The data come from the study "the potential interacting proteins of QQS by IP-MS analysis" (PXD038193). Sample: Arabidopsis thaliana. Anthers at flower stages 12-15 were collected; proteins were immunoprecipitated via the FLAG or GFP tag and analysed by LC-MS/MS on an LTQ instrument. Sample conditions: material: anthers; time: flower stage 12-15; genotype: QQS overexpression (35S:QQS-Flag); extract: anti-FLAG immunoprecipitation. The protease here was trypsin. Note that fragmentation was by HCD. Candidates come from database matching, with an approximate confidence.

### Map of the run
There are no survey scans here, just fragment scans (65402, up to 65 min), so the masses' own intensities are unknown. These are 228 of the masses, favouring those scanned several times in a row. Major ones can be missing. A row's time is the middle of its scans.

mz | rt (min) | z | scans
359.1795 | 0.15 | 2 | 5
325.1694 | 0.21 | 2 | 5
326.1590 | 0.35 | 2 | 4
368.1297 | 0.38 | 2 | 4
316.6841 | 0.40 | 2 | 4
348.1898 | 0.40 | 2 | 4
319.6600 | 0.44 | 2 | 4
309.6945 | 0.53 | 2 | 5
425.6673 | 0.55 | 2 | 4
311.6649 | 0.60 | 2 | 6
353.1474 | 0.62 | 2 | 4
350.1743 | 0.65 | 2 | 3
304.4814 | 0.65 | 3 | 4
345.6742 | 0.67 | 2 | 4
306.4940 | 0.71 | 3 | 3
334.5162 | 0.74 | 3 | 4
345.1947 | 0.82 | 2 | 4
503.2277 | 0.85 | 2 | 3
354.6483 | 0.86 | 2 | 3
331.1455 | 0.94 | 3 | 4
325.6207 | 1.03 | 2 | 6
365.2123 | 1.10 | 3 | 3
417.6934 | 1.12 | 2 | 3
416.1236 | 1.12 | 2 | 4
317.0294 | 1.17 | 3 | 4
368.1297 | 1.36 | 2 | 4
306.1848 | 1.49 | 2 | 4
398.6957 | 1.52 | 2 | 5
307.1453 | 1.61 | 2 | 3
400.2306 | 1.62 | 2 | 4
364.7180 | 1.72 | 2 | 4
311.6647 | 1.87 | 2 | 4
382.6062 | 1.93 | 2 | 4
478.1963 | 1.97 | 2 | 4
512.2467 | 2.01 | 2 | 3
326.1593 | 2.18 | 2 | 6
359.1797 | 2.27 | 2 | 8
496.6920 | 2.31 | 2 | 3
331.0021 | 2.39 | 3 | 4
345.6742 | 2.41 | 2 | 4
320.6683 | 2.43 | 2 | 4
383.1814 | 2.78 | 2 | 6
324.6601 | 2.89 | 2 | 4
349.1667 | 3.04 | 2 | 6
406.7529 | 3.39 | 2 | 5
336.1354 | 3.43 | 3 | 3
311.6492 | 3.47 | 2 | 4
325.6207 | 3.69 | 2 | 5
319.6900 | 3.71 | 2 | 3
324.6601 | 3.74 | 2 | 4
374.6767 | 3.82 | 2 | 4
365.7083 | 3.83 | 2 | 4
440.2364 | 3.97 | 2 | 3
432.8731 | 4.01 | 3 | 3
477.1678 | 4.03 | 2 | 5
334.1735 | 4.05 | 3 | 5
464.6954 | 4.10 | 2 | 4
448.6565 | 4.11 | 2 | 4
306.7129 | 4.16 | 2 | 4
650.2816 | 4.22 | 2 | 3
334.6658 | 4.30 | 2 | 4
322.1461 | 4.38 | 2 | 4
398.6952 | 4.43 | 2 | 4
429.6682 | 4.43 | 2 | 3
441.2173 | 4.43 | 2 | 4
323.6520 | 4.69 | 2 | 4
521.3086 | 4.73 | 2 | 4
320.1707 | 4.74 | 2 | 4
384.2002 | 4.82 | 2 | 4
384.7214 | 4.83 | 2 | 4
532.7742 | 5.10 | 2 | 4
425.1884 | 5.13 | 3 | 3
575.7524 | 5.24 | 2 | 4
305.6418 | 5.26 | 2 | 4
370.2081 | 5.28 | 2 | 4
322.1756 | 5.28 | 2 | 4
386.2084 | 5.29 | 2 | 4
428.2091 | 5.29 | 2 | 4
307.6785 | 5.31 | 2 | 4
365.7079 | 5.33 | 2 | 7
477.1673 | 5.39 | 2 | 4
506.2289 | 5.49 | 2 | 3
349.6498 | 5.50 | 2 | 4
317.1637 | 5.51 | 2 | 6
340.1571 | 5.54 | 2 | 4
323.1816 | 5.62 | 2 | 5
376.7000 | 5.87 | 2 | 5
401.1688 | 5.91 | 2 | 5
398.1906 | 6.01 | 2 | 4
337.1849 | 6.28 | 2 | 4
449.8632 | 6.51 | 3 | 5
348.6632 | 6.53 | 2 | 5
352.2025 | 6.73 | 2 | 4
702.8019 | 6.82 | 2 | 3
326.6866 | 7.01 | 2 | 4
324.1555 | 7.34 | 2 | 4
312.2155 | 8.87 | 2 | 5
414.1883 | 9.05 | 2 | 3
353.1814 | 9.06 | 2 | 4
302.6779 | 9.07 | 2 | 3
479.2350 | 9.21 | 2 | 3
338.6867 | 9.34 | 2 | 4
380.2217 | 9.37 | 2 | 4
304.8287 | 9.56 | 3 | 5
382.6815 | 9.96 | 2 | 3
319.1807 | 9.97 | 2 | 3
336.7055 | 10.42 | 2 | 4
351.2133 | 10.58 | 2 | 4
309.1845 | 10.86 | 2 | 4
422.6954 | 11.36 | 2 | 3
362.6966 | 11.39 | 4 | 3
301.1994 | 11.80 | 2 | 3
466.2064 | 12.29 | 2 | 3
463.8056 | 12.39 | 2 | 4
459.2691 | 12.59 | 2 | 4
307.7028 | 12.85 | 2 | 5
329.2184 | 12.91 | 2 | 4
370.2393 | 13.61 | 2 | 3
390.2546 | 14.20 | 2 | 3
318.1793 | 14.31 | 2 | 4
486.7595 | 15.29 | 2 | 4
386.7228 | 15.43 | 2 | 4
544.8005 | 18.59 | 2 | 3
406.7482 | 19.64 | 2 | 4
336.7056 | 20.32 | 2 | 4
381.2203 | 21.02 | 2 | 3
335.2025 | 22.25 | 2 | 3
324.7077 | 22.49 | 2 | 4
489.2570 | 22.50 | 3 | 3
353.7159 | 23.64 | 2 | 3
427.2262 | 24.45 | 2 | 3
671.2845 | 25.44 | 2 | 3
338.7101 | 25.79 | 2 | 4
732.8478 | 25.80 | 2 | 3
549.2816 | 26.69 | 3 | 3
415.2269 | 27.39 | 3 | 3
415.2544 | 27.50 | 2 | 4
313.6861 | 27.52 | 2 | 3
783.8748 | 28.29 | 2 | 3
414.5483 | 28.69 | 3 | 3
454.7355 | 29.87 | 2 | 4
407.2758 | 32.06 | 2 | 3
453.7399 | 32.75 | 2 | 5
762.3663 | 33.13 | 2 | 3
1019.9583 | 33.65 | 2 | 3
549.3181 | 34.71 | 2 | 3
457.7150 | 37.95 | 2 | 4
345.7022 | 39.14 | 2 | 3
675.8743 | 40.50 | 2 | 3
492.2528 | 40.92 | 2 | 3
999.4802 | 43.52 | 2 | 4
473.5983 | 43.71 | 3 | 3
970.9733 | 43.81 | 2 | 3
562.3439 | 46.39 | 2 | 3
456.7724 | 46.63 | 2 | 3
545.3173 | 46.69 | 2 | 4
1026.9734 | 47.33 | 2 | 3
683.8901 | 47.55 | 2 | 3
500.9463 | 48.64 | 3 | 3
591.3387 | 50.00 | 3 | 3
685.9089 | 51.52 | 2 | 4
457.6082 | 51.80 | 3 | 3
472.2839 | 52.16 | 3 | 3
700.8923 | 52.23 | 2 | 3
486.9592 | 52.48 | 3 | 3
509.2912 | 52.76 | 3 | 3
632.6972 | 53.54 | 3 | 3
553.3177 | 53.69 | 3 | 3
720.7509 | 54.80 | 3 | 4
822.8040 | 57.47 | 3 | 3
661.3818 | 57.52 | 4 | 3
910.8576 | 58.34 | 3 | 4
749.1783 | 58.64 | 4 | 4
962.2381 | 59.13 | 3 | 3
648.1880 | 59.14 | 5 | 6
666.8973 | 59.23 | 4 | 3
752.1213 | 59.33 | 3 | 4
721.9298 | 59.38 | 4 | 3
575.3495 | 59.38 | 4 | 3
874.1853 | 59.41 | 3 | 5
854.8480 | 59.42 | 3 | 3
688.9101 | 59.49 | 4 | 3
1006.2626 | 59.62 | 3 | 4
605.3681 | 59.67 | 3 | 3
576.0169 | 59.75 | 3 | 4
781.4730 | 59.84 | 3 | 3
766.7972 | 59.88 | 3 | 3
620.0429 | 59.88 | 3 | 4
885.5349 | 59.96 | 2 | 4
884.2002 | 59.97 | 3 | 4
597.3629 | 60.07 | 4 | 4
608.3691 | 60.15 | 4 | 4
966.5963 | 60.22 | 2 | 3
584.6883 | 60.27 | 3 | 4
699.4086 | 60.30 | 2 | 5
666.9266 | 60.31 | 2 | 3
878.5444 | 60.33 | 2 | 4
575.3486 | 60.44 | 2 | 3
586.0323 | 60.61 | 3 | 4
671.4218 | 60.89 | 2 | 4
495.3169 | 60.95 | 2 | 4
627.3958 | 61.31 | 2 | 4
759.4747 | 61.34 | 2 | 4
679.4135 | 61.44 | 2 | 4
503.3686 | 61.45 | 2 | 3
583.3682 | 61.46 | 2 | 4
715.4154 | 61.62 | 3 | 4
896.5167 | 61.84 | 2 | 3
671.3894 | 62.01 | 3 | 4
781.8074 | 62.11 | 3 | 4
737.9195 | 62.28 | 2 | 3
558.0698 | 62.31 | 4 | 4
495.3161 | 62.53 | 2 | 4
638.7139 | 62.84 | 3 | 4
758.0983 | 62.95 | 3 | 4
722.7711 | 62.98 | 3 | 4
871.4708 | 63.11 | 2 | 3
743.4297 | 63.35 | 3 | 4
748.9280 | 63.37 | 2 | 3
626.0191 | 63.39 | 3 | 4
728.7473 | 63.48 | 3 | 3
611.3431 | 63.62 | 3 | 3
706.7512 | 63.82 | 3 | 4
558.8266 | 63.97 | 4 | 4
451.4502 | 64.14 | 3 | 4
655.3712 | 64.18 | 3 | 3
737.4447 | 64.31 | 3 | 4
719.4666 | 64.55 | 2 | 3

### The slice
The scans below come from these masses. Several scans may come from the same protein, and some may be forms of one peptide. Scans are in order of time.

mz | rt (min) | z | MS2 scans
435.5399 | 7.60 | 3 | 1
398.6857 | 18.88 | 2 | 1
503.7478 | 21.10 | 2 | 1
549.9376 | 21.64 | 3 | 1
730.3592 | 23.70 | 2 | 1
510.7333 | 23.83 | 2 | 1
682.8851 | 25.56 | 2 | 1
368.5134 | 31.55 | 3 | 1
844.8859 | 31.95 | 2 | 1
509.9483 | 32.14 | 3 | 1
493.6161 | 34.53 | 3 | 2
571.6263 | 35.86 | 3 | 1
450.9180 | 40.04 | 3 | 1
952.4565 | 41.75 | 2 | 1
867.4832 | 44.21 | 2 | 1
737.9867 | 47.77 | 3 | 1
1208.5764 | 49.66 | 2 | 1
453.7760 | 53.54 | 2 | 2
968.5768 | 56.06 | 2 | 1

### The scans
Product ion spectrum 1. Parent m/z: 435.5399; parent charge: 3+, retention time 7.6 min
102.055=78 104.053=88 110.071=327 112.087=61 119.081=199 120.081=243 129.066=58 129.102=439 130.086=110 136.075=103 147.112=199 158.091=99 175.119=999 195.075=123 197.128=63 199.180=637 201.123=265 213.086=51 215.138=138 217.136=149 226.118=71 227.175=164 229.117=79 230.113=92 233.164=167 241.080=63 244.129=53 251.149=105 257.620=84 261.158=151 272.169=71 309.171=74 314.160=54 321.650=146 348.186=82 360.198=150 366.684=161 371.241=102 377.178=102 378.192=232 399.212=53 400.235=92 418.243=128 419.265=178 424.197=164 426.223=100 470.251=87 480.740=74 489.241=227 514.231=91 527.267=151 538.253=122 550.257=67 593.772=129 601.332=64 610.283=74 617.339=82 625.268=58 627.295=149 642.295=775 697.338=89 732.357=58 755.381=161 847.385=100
Best hit: TQDIDDKEANR
Probability correct: 99%
Alternatives: none in contention
Matched peaks: {"y1": 175.119, "y3": 360.198, "y4": 489.241, "y5": 617.339, "y5 2+": 309.171, "y6": 732.357, "y6 2+": 366.684, "y7": 847.385, "y7 2+": 424.197, "y8 2+": 480.740, "y9 2+": 538.253, "b2": 230.113, "y1-NH3": 158.091, "y10-NH3 2+": 593.772, "b2-NH3": 213.086, "Imm-E": 102.055, "Imm-R-NH3": 112.087}

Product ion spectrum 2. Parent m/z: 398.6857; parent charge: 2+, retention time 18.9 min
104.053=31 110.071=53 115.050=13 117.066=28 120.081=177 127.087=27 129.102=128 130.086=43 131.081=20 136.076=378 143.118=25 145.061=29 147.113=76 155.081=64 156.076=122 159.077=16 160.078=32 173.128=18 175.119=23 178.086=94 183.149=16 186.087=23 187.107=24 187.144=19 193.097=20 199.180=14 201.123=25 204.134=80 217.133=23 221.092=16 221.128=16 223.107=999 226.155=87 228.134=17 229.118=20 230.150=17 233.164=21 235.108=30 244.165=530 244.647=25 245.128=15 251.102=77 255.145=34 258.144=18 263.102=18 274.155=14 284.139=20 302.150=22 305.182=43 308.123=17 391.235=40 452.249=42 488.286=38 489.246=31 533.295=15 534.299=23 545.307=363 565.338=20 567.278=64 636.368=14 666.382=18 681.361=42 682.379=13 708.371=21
Best hit: unidentified

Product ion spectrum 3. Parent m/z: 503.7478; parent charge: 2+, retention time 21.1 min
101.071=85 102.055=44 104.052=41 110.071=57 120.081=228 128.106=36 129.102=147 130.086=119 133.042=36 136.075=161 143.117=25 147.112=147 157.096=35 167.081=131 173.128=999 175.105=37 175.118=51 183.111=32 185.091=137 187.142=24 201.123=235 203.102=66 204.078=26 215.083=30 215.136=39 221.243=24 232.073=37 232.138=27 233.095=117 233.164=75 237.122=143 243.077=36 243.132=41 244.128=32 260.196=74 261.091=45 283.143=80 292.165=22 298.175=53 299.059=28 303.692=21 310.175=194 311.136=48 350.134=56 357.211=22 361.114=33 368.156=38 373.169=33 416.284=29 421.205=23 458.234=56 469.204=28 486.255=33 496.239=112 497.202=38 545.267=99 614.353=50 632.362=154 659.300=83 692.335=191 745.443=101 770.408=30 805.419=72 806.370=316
Best hit: TVFYGEYK
Probability correct: 99%
Alternatives: none in contention
Matched peaks: {"y1": 147.112, "y2": 310.175, "y4": 496.239, "y5": 659.300, "y6": 806.370, "b2": 201.123, "y1-H2O": 129.102, "y1-NH3": 130.086, "y2-H2O": 292.165, "y3-H2O": 421.205, "b2-H2O": 183.111, "a2": 173.128, "internal FY-CO": 283.143, "internal FY": 311.136, "internal YGE": 350.134, "internal FYGE": 497.202, "Imm-E": 102.055, "Imm-F": 120.081, "Imm-Y": 136.075}

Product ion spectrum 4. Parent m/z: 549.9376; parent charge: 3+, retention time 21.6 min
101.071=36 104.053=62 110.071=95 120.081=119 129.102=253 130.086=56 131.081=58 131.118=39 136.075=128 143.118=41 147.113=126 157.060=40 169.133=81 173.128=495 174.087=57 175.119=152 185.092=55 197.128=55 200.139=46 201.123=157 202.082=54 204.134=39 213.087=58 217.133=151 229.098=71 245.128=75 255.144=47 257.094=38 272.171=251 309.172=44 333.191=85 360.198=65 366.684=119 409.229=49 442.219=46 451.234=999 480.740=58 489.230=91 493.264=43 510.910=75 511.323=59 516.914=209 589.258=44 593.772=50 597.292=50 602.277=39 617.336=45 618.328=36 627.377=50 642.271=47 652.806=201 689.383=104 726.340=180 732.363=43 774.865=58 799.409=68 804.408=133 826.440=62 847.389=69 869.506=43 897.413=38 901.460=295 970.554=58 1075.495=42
Relative to scan 1, this peptide measures about 343.19 Da heavier. Shared peaks include scan 1's y1, y3, y5, y5 2+, y6, y6 2+, y7 and y8 2+.
Best hit: VPFTQDIDDKEANR
Probability correct: 99%
Alternatives: none in contention
Matched peaks: {"y1": 175.119, "y3": 360.198, "y5": 617.336, "y5 2+": 309.172, "y6": 732.363, "y6 2+": 366.684, "y7": 847.389, "y8 2+": 480.740, "y9": 1075.495, "y10 2+": 602.277, "y11 2+": 652.806, "y12 2+": 726.340, "y13 2+": 774.865, "y13 3+": 516.914, "b2": 197.128, "y10-NH3 2+": 593.772, "a2": 169.133, "internal PFTQD": 589.258, "Imm-Q": 101.071, "Imm-F": 120.081}

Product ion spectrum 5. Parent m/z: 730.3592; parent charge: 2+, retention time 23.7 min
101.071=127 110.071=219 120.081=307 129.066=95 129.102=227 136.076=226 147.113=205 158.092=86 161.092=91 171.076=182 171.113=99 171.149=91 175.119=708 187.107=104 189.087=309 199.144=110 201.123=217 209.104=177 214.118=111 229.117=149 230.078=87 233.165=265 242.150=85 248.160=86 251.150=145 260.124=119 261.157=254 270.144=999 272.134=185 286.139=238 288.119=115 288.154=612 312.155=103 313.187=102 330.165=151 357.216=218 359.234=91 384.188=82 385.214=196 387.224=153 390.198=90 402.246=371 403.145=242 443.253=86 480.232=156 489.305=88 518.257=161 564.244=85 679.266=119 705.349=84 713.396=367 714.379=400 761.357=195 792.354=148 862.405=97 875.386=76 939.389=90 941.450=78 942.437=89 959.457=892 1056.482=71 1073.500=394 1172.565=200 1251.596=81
Best hit: TSVVNPTGWQENK
Probability correct: 99%
Alternatives: none in contention
Matched peaks: {"y1": 147.113, "y2": 261.157, "y3": 390.198, "y4": 518.257, "y6": 761.357, "y7": 862.405, "y8": 959.457, "y8 2+": 480.232, "y9": 1073.500, "y10": 1172.565, "b2": 189.087, "b3": 288.154, "b4": 387.224, "y1-H2O": 129.102, "y8-H2O": 941.450, "y8-NH3": 942.437, "y9-NH3": 1056.482, "b2-H2O": 171.076, "b3-H2O": 270.144, "a2": 161.092, "internal VV-CO": 171.149, "internal SV": 187.107, "internal VV": 199.144, "internal VN": 214.118, "internal VVN": 313.187, "Imm-Q": 101.071}

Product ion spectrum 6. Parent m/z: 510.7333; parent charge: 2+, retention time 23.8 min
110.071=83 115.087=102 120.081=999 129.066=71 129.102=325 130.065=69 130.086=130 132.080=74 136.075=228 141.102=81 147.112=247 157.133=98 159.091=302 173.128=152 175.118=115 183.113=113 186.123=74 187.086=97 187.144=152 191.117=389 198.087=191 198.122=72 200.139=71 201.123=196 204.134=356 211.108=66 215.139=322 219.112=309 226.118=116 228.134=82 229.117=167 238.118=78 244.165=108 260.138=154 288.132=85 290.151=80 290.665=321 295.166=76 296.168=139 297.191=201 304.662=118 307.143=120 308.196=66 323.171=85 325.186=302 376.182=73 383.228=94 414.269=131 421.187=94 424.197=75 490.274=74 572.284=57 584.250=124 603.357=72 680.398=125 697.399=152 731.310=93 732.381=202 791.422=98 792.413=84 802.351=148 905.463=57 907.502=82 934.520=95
Best hit: FAAFYNC(cam)K
Probability correct: 99%
Alternatives: none in contention
Matched peaks: {"y1": 147.112, "y2": 307.143, "y3": 421.187, "y4": 584.250, "y5": 731.310, "y6": 802.351, "b2": 219.112, "b3": 290.151, "y1-H2O": 129.102, "y1-NH3": 130.086, "a2": 191.117, "Imm-F": 120.081, "Imm-Y": 136.075}

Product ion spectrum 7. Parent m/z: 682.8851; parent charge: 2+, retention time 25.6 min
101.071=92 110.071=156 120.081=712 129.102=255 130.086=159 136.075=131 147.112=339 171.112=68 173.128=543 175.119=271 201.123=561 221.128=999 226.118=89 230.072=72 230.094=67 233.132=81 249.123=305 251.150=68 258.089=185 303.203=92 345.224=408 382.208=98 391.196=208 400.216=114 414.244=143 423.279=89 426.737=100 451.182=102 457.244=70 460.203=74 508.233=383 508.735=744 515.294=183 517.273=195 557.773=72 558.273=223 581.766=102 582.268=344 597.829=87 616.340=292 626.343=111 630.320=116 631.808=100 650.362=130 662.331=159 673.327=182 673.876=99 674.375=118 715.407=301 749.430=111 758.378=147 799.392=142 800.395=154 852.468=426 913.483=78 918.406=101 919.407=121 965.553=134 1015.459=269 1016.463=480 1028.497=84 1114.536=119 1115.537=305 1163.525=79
Best hit: LGTQLHVVGDGIR
Probability correct: 99%
Alternatives: none in contention
Matched peaks: {"y1": 175.119, "y3": 345.224, "y5": 517.273, "y6": 616.340, "y7": 715.407, "y8": 852.468, "y8 2+": 426.737, "y9": 965.553, "y11 2+": 597.829, "y12 2+": 626.343, "b2": 171.112, "b4": 400.216, "b6": 650.362, "b7": 749.430, "b4-H2O": 382.208, "p-H2O 2+": 673.876, "p-NH3 2+": 674.375, "Imm-Q": 101.071, "Imm-H": 110.071}

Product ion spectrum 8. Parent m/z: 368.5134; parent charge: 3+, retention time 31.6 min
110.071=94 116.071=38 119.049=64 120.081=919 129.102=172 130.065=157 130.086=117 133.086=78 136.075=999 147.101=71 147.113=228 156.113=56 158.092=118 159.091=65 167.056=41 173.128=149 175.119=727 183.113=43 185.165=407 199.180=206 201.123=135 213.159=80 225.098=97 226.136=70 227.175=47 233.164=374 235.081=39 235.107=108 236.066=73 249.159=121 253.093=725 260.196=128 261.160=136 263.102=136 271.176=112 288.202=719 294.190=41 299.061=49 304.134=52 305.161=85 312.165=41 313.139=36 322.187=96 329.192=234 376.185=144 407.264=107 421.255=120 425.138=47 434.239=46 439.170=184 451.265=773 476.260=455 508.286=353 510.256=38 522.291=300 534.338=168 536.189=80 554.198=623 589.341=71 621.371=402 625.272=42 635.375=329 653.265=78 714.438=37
Best hit: DHWDVYLR
Probability correct: 99%
Alternatives: none in contention
Matched peaks: {"y1": 175.119, "y2": 288.202, "y3": 451.265, "y3 2+": 226.136, "b2": 253.093, "b3": 439.170, "b4": 554.198, "b5": 653.265, "y1-NH3": 158.092, "y2-NH3": 271.176, "y3-NH3": 434.239, "b2-H2O": 235.081, "b4-H2O": 536.189, "a2": 225.098, "a5": 625.272, "Imm-H": 110.071, "Imm-Y": 136.075, "Imm-W": 159.091}

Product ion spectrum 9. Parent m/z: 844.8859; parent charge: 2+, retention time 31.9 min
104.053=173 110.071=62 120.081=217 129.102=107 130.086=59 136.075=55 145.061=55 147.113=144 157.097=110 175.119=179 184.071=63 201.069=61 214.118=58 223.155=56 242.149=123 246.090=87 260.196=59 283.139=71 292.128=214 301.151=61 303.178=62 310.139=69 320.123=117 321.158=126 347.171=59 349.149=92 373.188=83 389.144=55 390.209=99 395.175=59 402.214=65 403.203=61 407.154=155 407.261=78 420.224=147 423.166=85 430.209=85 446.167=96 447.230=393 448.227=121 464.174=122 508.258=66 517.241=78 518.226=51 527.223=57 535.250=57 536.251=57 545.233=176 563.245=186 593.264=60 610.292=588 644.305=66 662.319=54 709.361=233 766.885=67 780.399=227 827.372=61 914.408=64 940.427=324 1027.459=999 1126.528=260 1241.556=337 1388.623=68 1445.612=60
Best hit: VGSGFDVSC(cam)AVYGSQR
Probability correct: 98%
Alternatives: none in contention
Matched peaks: {"y1": 175.119, "y2": 303.178, "y3": 390.209, "y4": 447.230, "y5": 610.292, "y6": 709.361, "y7": 780.399, "y8": 940.427, "y9": 1027.459, "y10": 1126.528, "y11": 1241.556, "y12": 1388.623, "b2": 157.097, "b4": 301.151, "b6": 563.245, "b7": 662.319, "y5-NH3": 593.264, "b4-H2O": 283.139, "b5-H2O": 430.209, "b6-H2O": 545.233, "b7-H2O": 644.305, "a2": 129.102, "a6": 535.250, "internal GS": 145.061, "internal SGF": 292.128, "internal GFD": 320.123, "internal GSGF": 349.149, "internal SGFD": 407.154, "Imm-F": 120.081, "Imm-Y": 136.075}

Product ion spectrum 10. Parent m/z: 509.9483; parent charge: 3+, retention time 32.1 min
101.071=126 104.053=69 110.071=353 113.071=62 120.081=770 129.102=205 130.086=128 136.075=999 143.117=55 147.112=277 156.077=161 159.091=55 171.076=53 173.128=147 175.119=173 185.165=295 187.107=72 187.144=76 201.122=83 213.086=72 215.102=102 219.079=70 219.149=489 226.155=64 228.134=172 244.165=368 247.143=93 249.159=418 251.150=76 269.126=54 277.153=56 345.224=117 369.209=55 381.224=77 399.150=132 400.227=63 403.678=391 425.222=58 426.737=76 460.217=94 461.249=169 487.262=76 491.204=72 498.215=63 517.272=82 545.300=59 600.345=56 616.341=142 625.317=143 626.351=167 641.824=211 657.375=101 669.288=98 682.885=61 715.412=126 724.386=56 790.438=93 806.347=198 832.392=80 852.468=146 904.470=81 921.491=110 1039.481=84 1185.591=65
Compared with scan 7, the neutral mass is about 163.07 Da heavier. Recurring here: scan 7's y1, y3, y5, y6, y7, y8 and y8 2+.
Best hit: YLGTQLHVVGDGIR
Probability correct: 98%
Alternatives: none in contention
Matched peaks: {"y1": 175.119, "y3": 345.224, "y5": 517.272, "y6": 616.341, "y7": 715.412, "y8": 852.468, "y8 2+": 426.737, "y13 2+": 682.885, "b2": 277.153, "a2": 249.159, "Imm-Q": 101.071, "Imm-H": 110.071, "Imm-Y": 136.075}

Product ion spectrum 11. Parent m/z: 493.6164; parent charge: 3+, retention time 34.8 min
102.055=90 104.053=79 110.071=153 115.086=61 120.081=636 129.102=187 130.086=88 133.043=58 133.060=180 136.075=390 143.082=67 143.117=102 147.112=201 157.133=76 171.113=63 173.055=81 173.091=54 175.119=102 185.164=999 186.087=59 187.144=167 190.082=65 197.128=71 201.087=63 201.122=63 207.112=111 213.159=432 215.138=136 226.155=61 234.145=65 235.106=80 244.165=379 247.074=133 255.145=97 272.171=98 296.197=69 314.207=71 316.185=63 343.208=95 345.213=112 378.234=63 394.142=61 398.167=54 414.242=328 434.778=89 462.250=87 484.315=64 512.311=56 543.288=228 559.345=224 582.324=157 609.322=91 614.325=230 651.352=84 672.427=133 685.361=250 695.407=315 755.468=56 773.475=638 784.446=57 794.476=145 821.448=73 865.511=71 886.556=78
Best hit: KGLDPALVAAEAAPR
Probability correct: 99%
Alternatives: none in contention
Matched peaks: {"y1": 175.119, "y2": 272.171, "y3": 343.208, "y5": 543.288, "y6": 614.325, "y7": 685.361, "b6": 582.324, "b7": 695.407, "b8": 794.476, "b9": 865.511, "y2-NH3": 255.145, "Imm-E": 102.055}

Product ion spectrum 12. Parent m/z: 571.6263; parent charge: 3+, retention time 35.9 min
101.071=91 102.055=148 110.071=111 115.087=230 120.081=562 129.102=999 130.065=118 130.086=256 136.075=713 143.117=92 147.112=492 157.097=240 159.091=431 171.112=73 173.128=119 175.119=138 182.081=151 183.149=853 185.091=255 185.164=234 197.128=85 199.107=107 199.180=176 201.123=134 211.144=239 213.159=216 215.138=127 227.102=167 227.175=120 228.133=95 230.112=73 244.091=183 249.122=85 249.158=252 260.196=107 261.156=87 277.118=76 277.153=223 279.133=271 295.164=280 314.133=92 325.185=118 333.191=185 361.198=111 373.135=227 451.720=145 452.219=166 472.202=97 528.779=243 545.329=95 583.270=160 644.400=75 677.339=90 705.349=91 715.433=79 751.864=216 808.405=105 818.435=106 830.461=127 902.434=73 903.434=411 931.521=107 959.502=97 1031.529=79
Best hit: PINEEVKPESWAWK
Probability correct: 99%
Alternatives: none in contention
Matched peaks: {"y1": 147.112, "y2": 333.191, "y5": 677.339, "y7": 903.434, "y7 2+": 452.219, "y8": 1031.529, "y12 2+": 751.864, "y13 2+": 808.405, "b2": 211.144, "b3": 325.185, "b5": 583.270, "y1-H2O": 129.102, "y1-NH3": 130.086, "a2": 183.149, "internal PES": 314.133, "internal NEE": 373.135, "internal NEEV": 472.202, "Imm-E": 102.055, "Imm-W": 159.091}

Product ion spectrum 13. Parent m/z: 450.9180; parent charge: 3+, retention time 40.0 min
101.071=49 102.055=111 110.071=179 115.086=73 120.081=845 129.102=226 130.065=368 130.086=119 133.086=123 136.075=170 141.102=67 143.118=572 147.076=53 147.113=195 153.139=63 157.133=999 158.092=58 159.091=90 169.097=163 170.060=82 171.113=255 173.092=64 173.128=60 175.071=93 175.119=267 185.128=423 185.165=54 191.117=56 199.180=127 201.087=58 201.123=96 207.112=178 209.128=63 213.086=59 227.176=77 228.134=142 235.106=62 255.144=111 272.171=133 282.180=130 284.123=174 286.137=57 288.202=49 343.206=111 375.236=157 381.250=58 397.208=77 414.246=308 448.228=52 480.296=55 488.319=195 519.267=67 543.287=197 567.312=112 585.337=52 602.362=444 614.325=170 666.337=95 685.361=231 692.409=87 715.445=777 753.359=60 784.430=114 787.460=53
Relative to scan 11, this peptide measures about 128.10 Da lighter. Shared peaks include scan 11's y1, y2, y3, y5, y6 and y7. Moved by the same mass: that scan's b7 to 567.312 (b6 here).
Best hit: GLDPALVAAEAAPR
Probability correct: 99%
Alternatives: none in contention
Matched peaks: {"y1": 175.119, "y2": 272.171, "y3": 343.206, "y4": 414.246, "y5": 543.287, "y6": 614.325, "y7": 685.361, "y8": 784.430, "b2": 171.113, "b3": 286.137, "b6": 567.312, "y1-NH3": 158.092, "y2-NH3": 255.144, "a2": 143.118, "internal PAL": 282.180, "internal DPA": 284.123, "internal PALV": 381.250, "internal LDPA": 397.208, "Imm-E": 102.055}

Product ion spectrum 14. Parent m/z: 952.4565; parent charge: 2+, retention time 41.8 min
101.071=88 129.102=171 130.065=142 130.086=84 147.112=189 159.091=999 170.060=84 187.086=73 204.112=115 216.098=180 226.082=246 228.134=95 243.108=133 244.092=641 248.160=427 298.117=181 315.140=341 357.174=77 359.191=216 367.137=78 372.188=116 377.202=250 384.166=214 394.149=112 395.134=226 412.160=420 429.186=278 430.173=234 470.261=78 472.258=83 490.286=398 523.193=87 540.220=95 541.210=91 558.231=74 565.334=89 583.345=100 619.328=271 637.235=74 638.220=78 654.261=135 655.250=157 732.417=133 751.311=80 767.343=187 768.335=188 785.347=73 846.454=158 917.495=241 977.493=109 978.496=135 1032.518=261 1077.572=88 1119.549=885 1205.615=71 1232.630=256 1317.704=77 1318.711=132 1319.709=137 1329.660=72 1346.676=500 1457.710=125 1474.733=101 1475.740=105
Best hit: ENWQNLSDANLELETK
Probability correct: 99%
Alternatives: none in contention
Matched peaks: {"y1": 147.112, "y2": 248.160, "y3": 377.202, "y4": 490.286, "y5": 619.328, "y6": 732.417, "y7": 846.454, "y8": 917.495, "y9": 1032.518, "y10": 1119.549, "y11": 1232.630, "y12": 1346.676, "y13": 1474.733, "b2": 244.092, "b3": 430.173, "b4": 558.231, "y1-H2O": 129.102, "y1-NH3": 130.086, "y3-H2O": 359.191, "y12-NH3": 1329.660, "y13-NH3": 1457.710, "b2-H2O": 226.082, "b3-H2O": 412.160, "b4-H2O": 540.220, "b5-H2O": 654.261, "b5-NH3": 655.250, "b6-H2O": 767.343, "b6-NH3": 768.335, "a2": 216.098, "internal NL": 228.134, "internal QN": 243.108, "internal NLE": 357.174, "internal NWQ": 429.186, "internal NLEL": 470.261, "Imm-Q": 101.071, "Imm-W": 159.091, "y13 isotope": 1475.740}

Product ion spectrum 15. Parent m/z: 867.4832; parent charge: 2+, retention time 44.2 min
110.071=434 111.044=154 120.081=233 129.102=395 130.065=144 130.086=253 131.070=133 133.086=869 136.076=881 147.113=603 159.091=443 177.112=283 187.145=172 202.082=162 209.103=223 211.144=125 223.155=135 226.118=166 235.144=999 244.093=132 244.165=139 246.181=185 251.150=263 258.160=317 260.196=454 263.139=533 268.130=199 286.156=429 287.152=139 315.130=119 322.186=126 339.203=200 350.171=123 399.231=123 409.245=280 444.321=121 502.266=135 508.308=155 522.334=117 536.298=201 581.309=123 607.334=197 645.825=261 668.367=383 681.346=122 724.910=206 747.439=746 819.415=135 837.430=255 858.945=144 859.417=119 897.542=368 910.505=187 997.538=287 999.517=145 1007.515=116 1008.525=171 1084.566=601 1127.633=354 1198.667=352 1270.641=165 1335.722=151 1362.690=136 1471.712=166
Best hit: WVLHATEPINEAIIK
Probability correct: 99%
Alternatives: none in contention
Matched peaks: {"y1": 147.113, "y2": 260.196, "y4": 444.321, "y8": 897.542, "y10": 1127.633, "y11": 1198.667, "y12": 1335.722, "y12 2+": 668.367, "y13 2+": 724.910, "b2": 286.156, "b4": 536.298, "b5": 607.334, "b7": 837.430, "b10 2+": 581.309, "b11 2+": 645.825, "b12 2+": 681.346, "y1-H2O": 129.102, "y1-NH3": 130.086, "b7-H2O": 819.415, "a2": 258.160, "internal NEA": 315.130, "internal LHA": 322.186, "Imm-H": 110.071, "Imm-W": 159.091}
Apparently also in the isolation window: VYSNWSSYPQLYVK (2+), giving y2 246.181, b2 263.139, b3 350.171, y3 409.245, y6 747.439, y7 910.505, y8 997.538, y9 1084.566, y10 1270.641

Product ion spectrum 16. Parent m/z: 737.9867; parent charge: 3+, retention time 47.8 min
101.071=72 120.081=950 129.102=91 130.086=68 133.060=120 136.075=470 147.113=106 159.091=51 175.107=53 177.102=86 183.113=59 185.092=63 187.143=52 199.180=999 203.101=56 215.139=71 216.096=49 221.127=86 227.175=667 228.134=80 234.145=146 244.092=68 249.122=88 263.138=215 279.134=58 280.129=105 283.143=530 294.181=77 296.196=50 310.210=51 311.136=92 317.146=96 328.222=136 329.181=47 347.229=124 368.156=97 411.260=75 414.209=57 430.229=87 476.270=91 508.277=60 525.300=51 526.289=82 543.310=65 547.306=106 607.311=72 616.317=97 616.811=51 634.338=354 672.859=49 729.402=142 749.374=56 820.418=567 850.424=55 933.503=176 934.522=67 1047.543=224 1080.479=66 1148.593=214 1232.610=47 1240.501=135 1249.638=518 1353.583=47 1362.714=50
Best hit: FYGFQDTIC(cam)DDTGNHFFK
Probability correct: 99%
Alternatives: none in contention
Matched peaks: {"y1": 147.113, "y2": 294.181, "y3 2+": 221.127, "y6": 749.374, "y7": 850.424, "y9": 1080.479, "y10": 1240.501, "y11": 1353.583, "b2": 311.136, "b3": 368.156, "y1-H2O": 129.102, "y1-NH3": 130.086, "a2": 283.143, "Imm-Q": 101.071, "Imm-F": 120.081, "Imm-Y": 136.075}
Apparently also in the isolation window: ILTTNLWSAELSK (2+), giving b2 227.175, y2 234.145, b3 328.222, y3 347.229, y4 476.270, b5 543.310, y5 547.306, y6 634.338, y7 820.418, y8 933.503, y9 1047.543, y10 1148.593, y11 1249.638, y12 1362.714

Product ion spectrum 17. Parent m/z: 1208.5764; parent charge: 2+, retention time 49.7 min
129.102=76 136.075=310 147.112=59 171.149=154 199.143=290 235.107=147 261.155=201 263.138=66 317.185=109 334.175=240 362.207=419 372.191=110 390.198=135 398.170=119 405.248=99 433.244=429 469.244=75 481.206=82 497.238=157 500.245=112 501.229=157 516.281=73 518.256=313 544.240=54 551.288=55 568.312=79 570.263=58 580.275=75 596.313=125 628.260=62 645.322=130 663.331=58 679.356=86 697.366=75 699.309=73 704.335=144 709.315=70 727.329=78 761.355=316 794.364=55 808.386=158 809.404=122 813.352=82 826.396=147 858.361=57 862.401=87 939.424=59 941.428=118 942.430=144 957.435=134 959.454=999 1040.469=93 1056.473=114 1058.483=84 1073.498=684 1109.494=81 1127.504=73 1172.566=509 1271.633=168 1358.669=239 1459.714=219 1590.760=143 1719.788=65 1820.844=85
Relative to scan 5, the neutral mass is about 956.43 Da heavier. Recurring here: scan 5's y2, y3, y4, y6, y7, y8, y9 and y10.
Best hit: VVYAYTEMTSVVNPTGWQENK
Probability correct: 99%
Alternatives: none in contention
Matched peaks: {"y1": 147.112, "y2": 261.155, "y3": 390.198, "y4": 518.256, "y5": 704.335, "y6": 761.355, "y7": 862.401, "y8": 959.454, "y9": 1073.498, "y10": 1172.566, "y11": 1271.633, "y12": 1358.669, "y13": 1459.714, "y14": 1590.760, "y15": 1719.788, "y16": 1820.844, "b2": 199.143, "b3": 362.207, "b4": 433.244, "b7": 826.396, "b8": 957.435, "b9": 1058.483, "y1-H2O": 129.102, "y4-H2O": 500.245, "y4-NH3": 501.229, "y8-NH3": 942.430, "y9-NH3": 1056.473, "b7-H2O": 808.386, "b8-H2O": 939.424, "b9-H2O": 1040.469, "b10-H2O": 1127.504, "a2": 171.149, "a4": 405.248, "internal YA": 235.107, "internal VY": 263.138, "internal VYA": 334.175, "internal YAY": 398.170, "internal VYAY": 497.238, "internal PTGWQ": 570.263, "internal PTGWQE": 699.309, "Imm-Y": 136.075}

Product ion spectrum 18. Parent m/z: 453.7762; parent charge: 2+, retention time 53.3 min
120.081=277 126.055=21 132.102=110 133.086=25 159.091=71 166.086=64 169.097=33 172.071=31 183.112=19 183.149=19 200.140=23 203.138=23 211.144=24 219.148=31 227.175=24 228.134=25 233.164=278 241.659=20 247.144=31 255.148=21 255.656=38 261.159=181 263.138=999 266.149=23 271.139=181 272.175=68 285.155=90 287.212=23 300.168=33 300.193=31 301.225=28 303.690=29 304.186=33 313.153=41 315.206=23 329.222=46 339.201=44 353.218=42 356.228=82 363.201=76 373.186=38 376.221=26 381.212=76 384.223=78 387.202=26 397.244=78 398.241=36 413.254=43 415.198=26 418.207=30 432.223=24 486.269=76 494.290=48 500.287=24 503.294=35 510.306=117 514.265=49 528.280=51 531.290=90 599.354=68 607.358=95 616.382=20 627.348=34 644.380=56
Best hit: WLLPPPAL
Probability correct: 99%
Alternatives: none in contention
Matched peaks: {"y1": 132.102, "y2": 203.138, "y3": 300.193, "y4": 397.244, "b2": 300.168, "b3": 413.254, "b4": 510.306, "b5": 607.358, "a2": 272.175, "Imm-W": 159.091}

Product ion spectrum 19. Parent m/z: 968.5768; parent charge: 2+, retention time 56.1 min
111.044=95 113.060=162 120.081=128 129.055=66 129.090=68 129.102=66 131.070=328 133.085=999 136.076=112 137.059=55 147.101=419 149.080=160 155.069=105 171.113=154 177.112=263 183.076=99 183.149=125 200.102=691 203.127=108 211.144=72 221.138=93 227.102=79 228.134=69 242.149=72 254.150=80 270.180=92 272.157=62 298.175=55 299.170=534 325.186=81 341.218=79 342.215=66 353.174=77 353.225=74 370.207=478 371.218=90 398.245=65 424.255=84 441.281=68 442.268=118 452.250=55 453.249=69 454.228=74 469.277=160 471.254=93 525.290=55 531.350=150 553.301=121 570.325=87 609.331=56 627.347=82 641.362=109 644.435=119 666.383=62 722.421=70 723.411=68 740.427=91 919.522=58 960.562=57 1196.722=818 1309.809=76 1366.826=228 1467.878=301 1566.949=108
Best hit: AQVAVTGLPLNEVIGTILK
Probability correct: 99%
Alternatives: none in contention
Matched peaks: {"y5": 531.350, "y6": 644.435, "y11": 1196.722, "y12": 1309.809, "y13": 1366.826, "y14": 1467.878, "y15": 1566.949, "b2": 200.102, "b3": 299.170, "b4": 370.207, "b5": 469.277, "b6": 570.325, "b7": 627.347, "b8": 740.427, "y1-H2O": 129.102, "b2-NH3": 183.076, "b5-NH3": 452.250, "b6-NH3": 553.301, "b7-H2O": 609.331, "b8-H2O": 722.421, "b8-NH3": 723.411, "a4": 342.215, "a5": 441.281, "internal VA": 171.113, "internal LP-CO": 183.149, "internal LP": 211.144, "internal QV": 228.134, "internal VAV": 270.180, "internal PLN": 325.186, "internal PLNE": 454.228, "internal PLNEVI": 666.383}

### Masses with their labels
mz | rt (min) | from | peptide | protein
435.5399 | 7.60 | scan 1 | TQDIDDKEANR | PPME1
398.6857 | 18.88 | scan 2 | unknown | -
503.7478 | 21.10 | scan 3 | TVFYGEYK | PPME1 (or a close relative)
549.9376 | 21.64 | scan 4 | VPFTQDIDDKEANR | PPME1
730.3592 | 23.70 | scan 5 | TSVVNPTGWQENK | PPME1 (or a close relative)
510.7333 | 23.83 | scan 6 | FAAFYNC(cam)K | PPME1 (or a close relative)
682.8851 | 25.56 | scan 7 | LGTQLHVVGDGIR | PPME1 (or a close relative)
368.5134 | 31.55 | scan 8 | DHWDVYLR | PMK
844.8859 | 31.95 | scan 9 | VGSGFDVSC(cam)AVYGSQR | PMK
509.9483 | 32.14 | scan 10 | YLGTQLHVVGDGIR | PPME1 (or a close relative)
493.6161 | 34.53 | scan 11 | KGLDPALVAAEAAPR | PPME1 (or a close relative)
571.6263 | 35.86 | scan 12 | PINEEVKPESWAWK | PMK
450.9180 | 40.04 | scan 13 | GLDPALVAAEAAPR | PPME1 (or a close relative)
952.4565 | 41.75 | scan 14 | ENWQNLSDANLELETK | PMK
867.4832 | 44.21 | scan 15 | WVLHATEPINEAIIK | PMK
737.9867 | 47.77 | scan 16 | FYGFQDTIC(cam)DDTGNHFFK | PPME1 (or a close relative)
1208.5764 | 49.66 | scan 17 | VVYAYTEMTSVVNPTGWQENK | PPME1 (or a close relative)
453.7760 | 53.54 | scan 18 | WLLPPPAL | PPME1 (or a close relative)
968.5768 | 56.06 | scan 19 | AQVAVTGLPLNEVIGTILK | PMK

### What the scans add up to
- Scans 1, 3, 4, 5, 6, 7, 10, 11, 13, 16, 17 and 18: 12 peptides of Pectinesterase PPME1 (PPME1, Q84WM7). These scans cover residues 51-65, 184-209, 228-241, 283-303, 310-317, 329-342 and 354-361 of its 361 residues. 10 of the peptides could also come from a close relative.
- Scans 8, 9, 12, 14, 15 and 19: 6 peptides of Phosphomevalonate kinase, peroxisomal (PMK, Q9C6T1). These scans cover residues 41-54, 237-252, 264-282, 332-347, 357-364 and 377-391 of its 505 residues.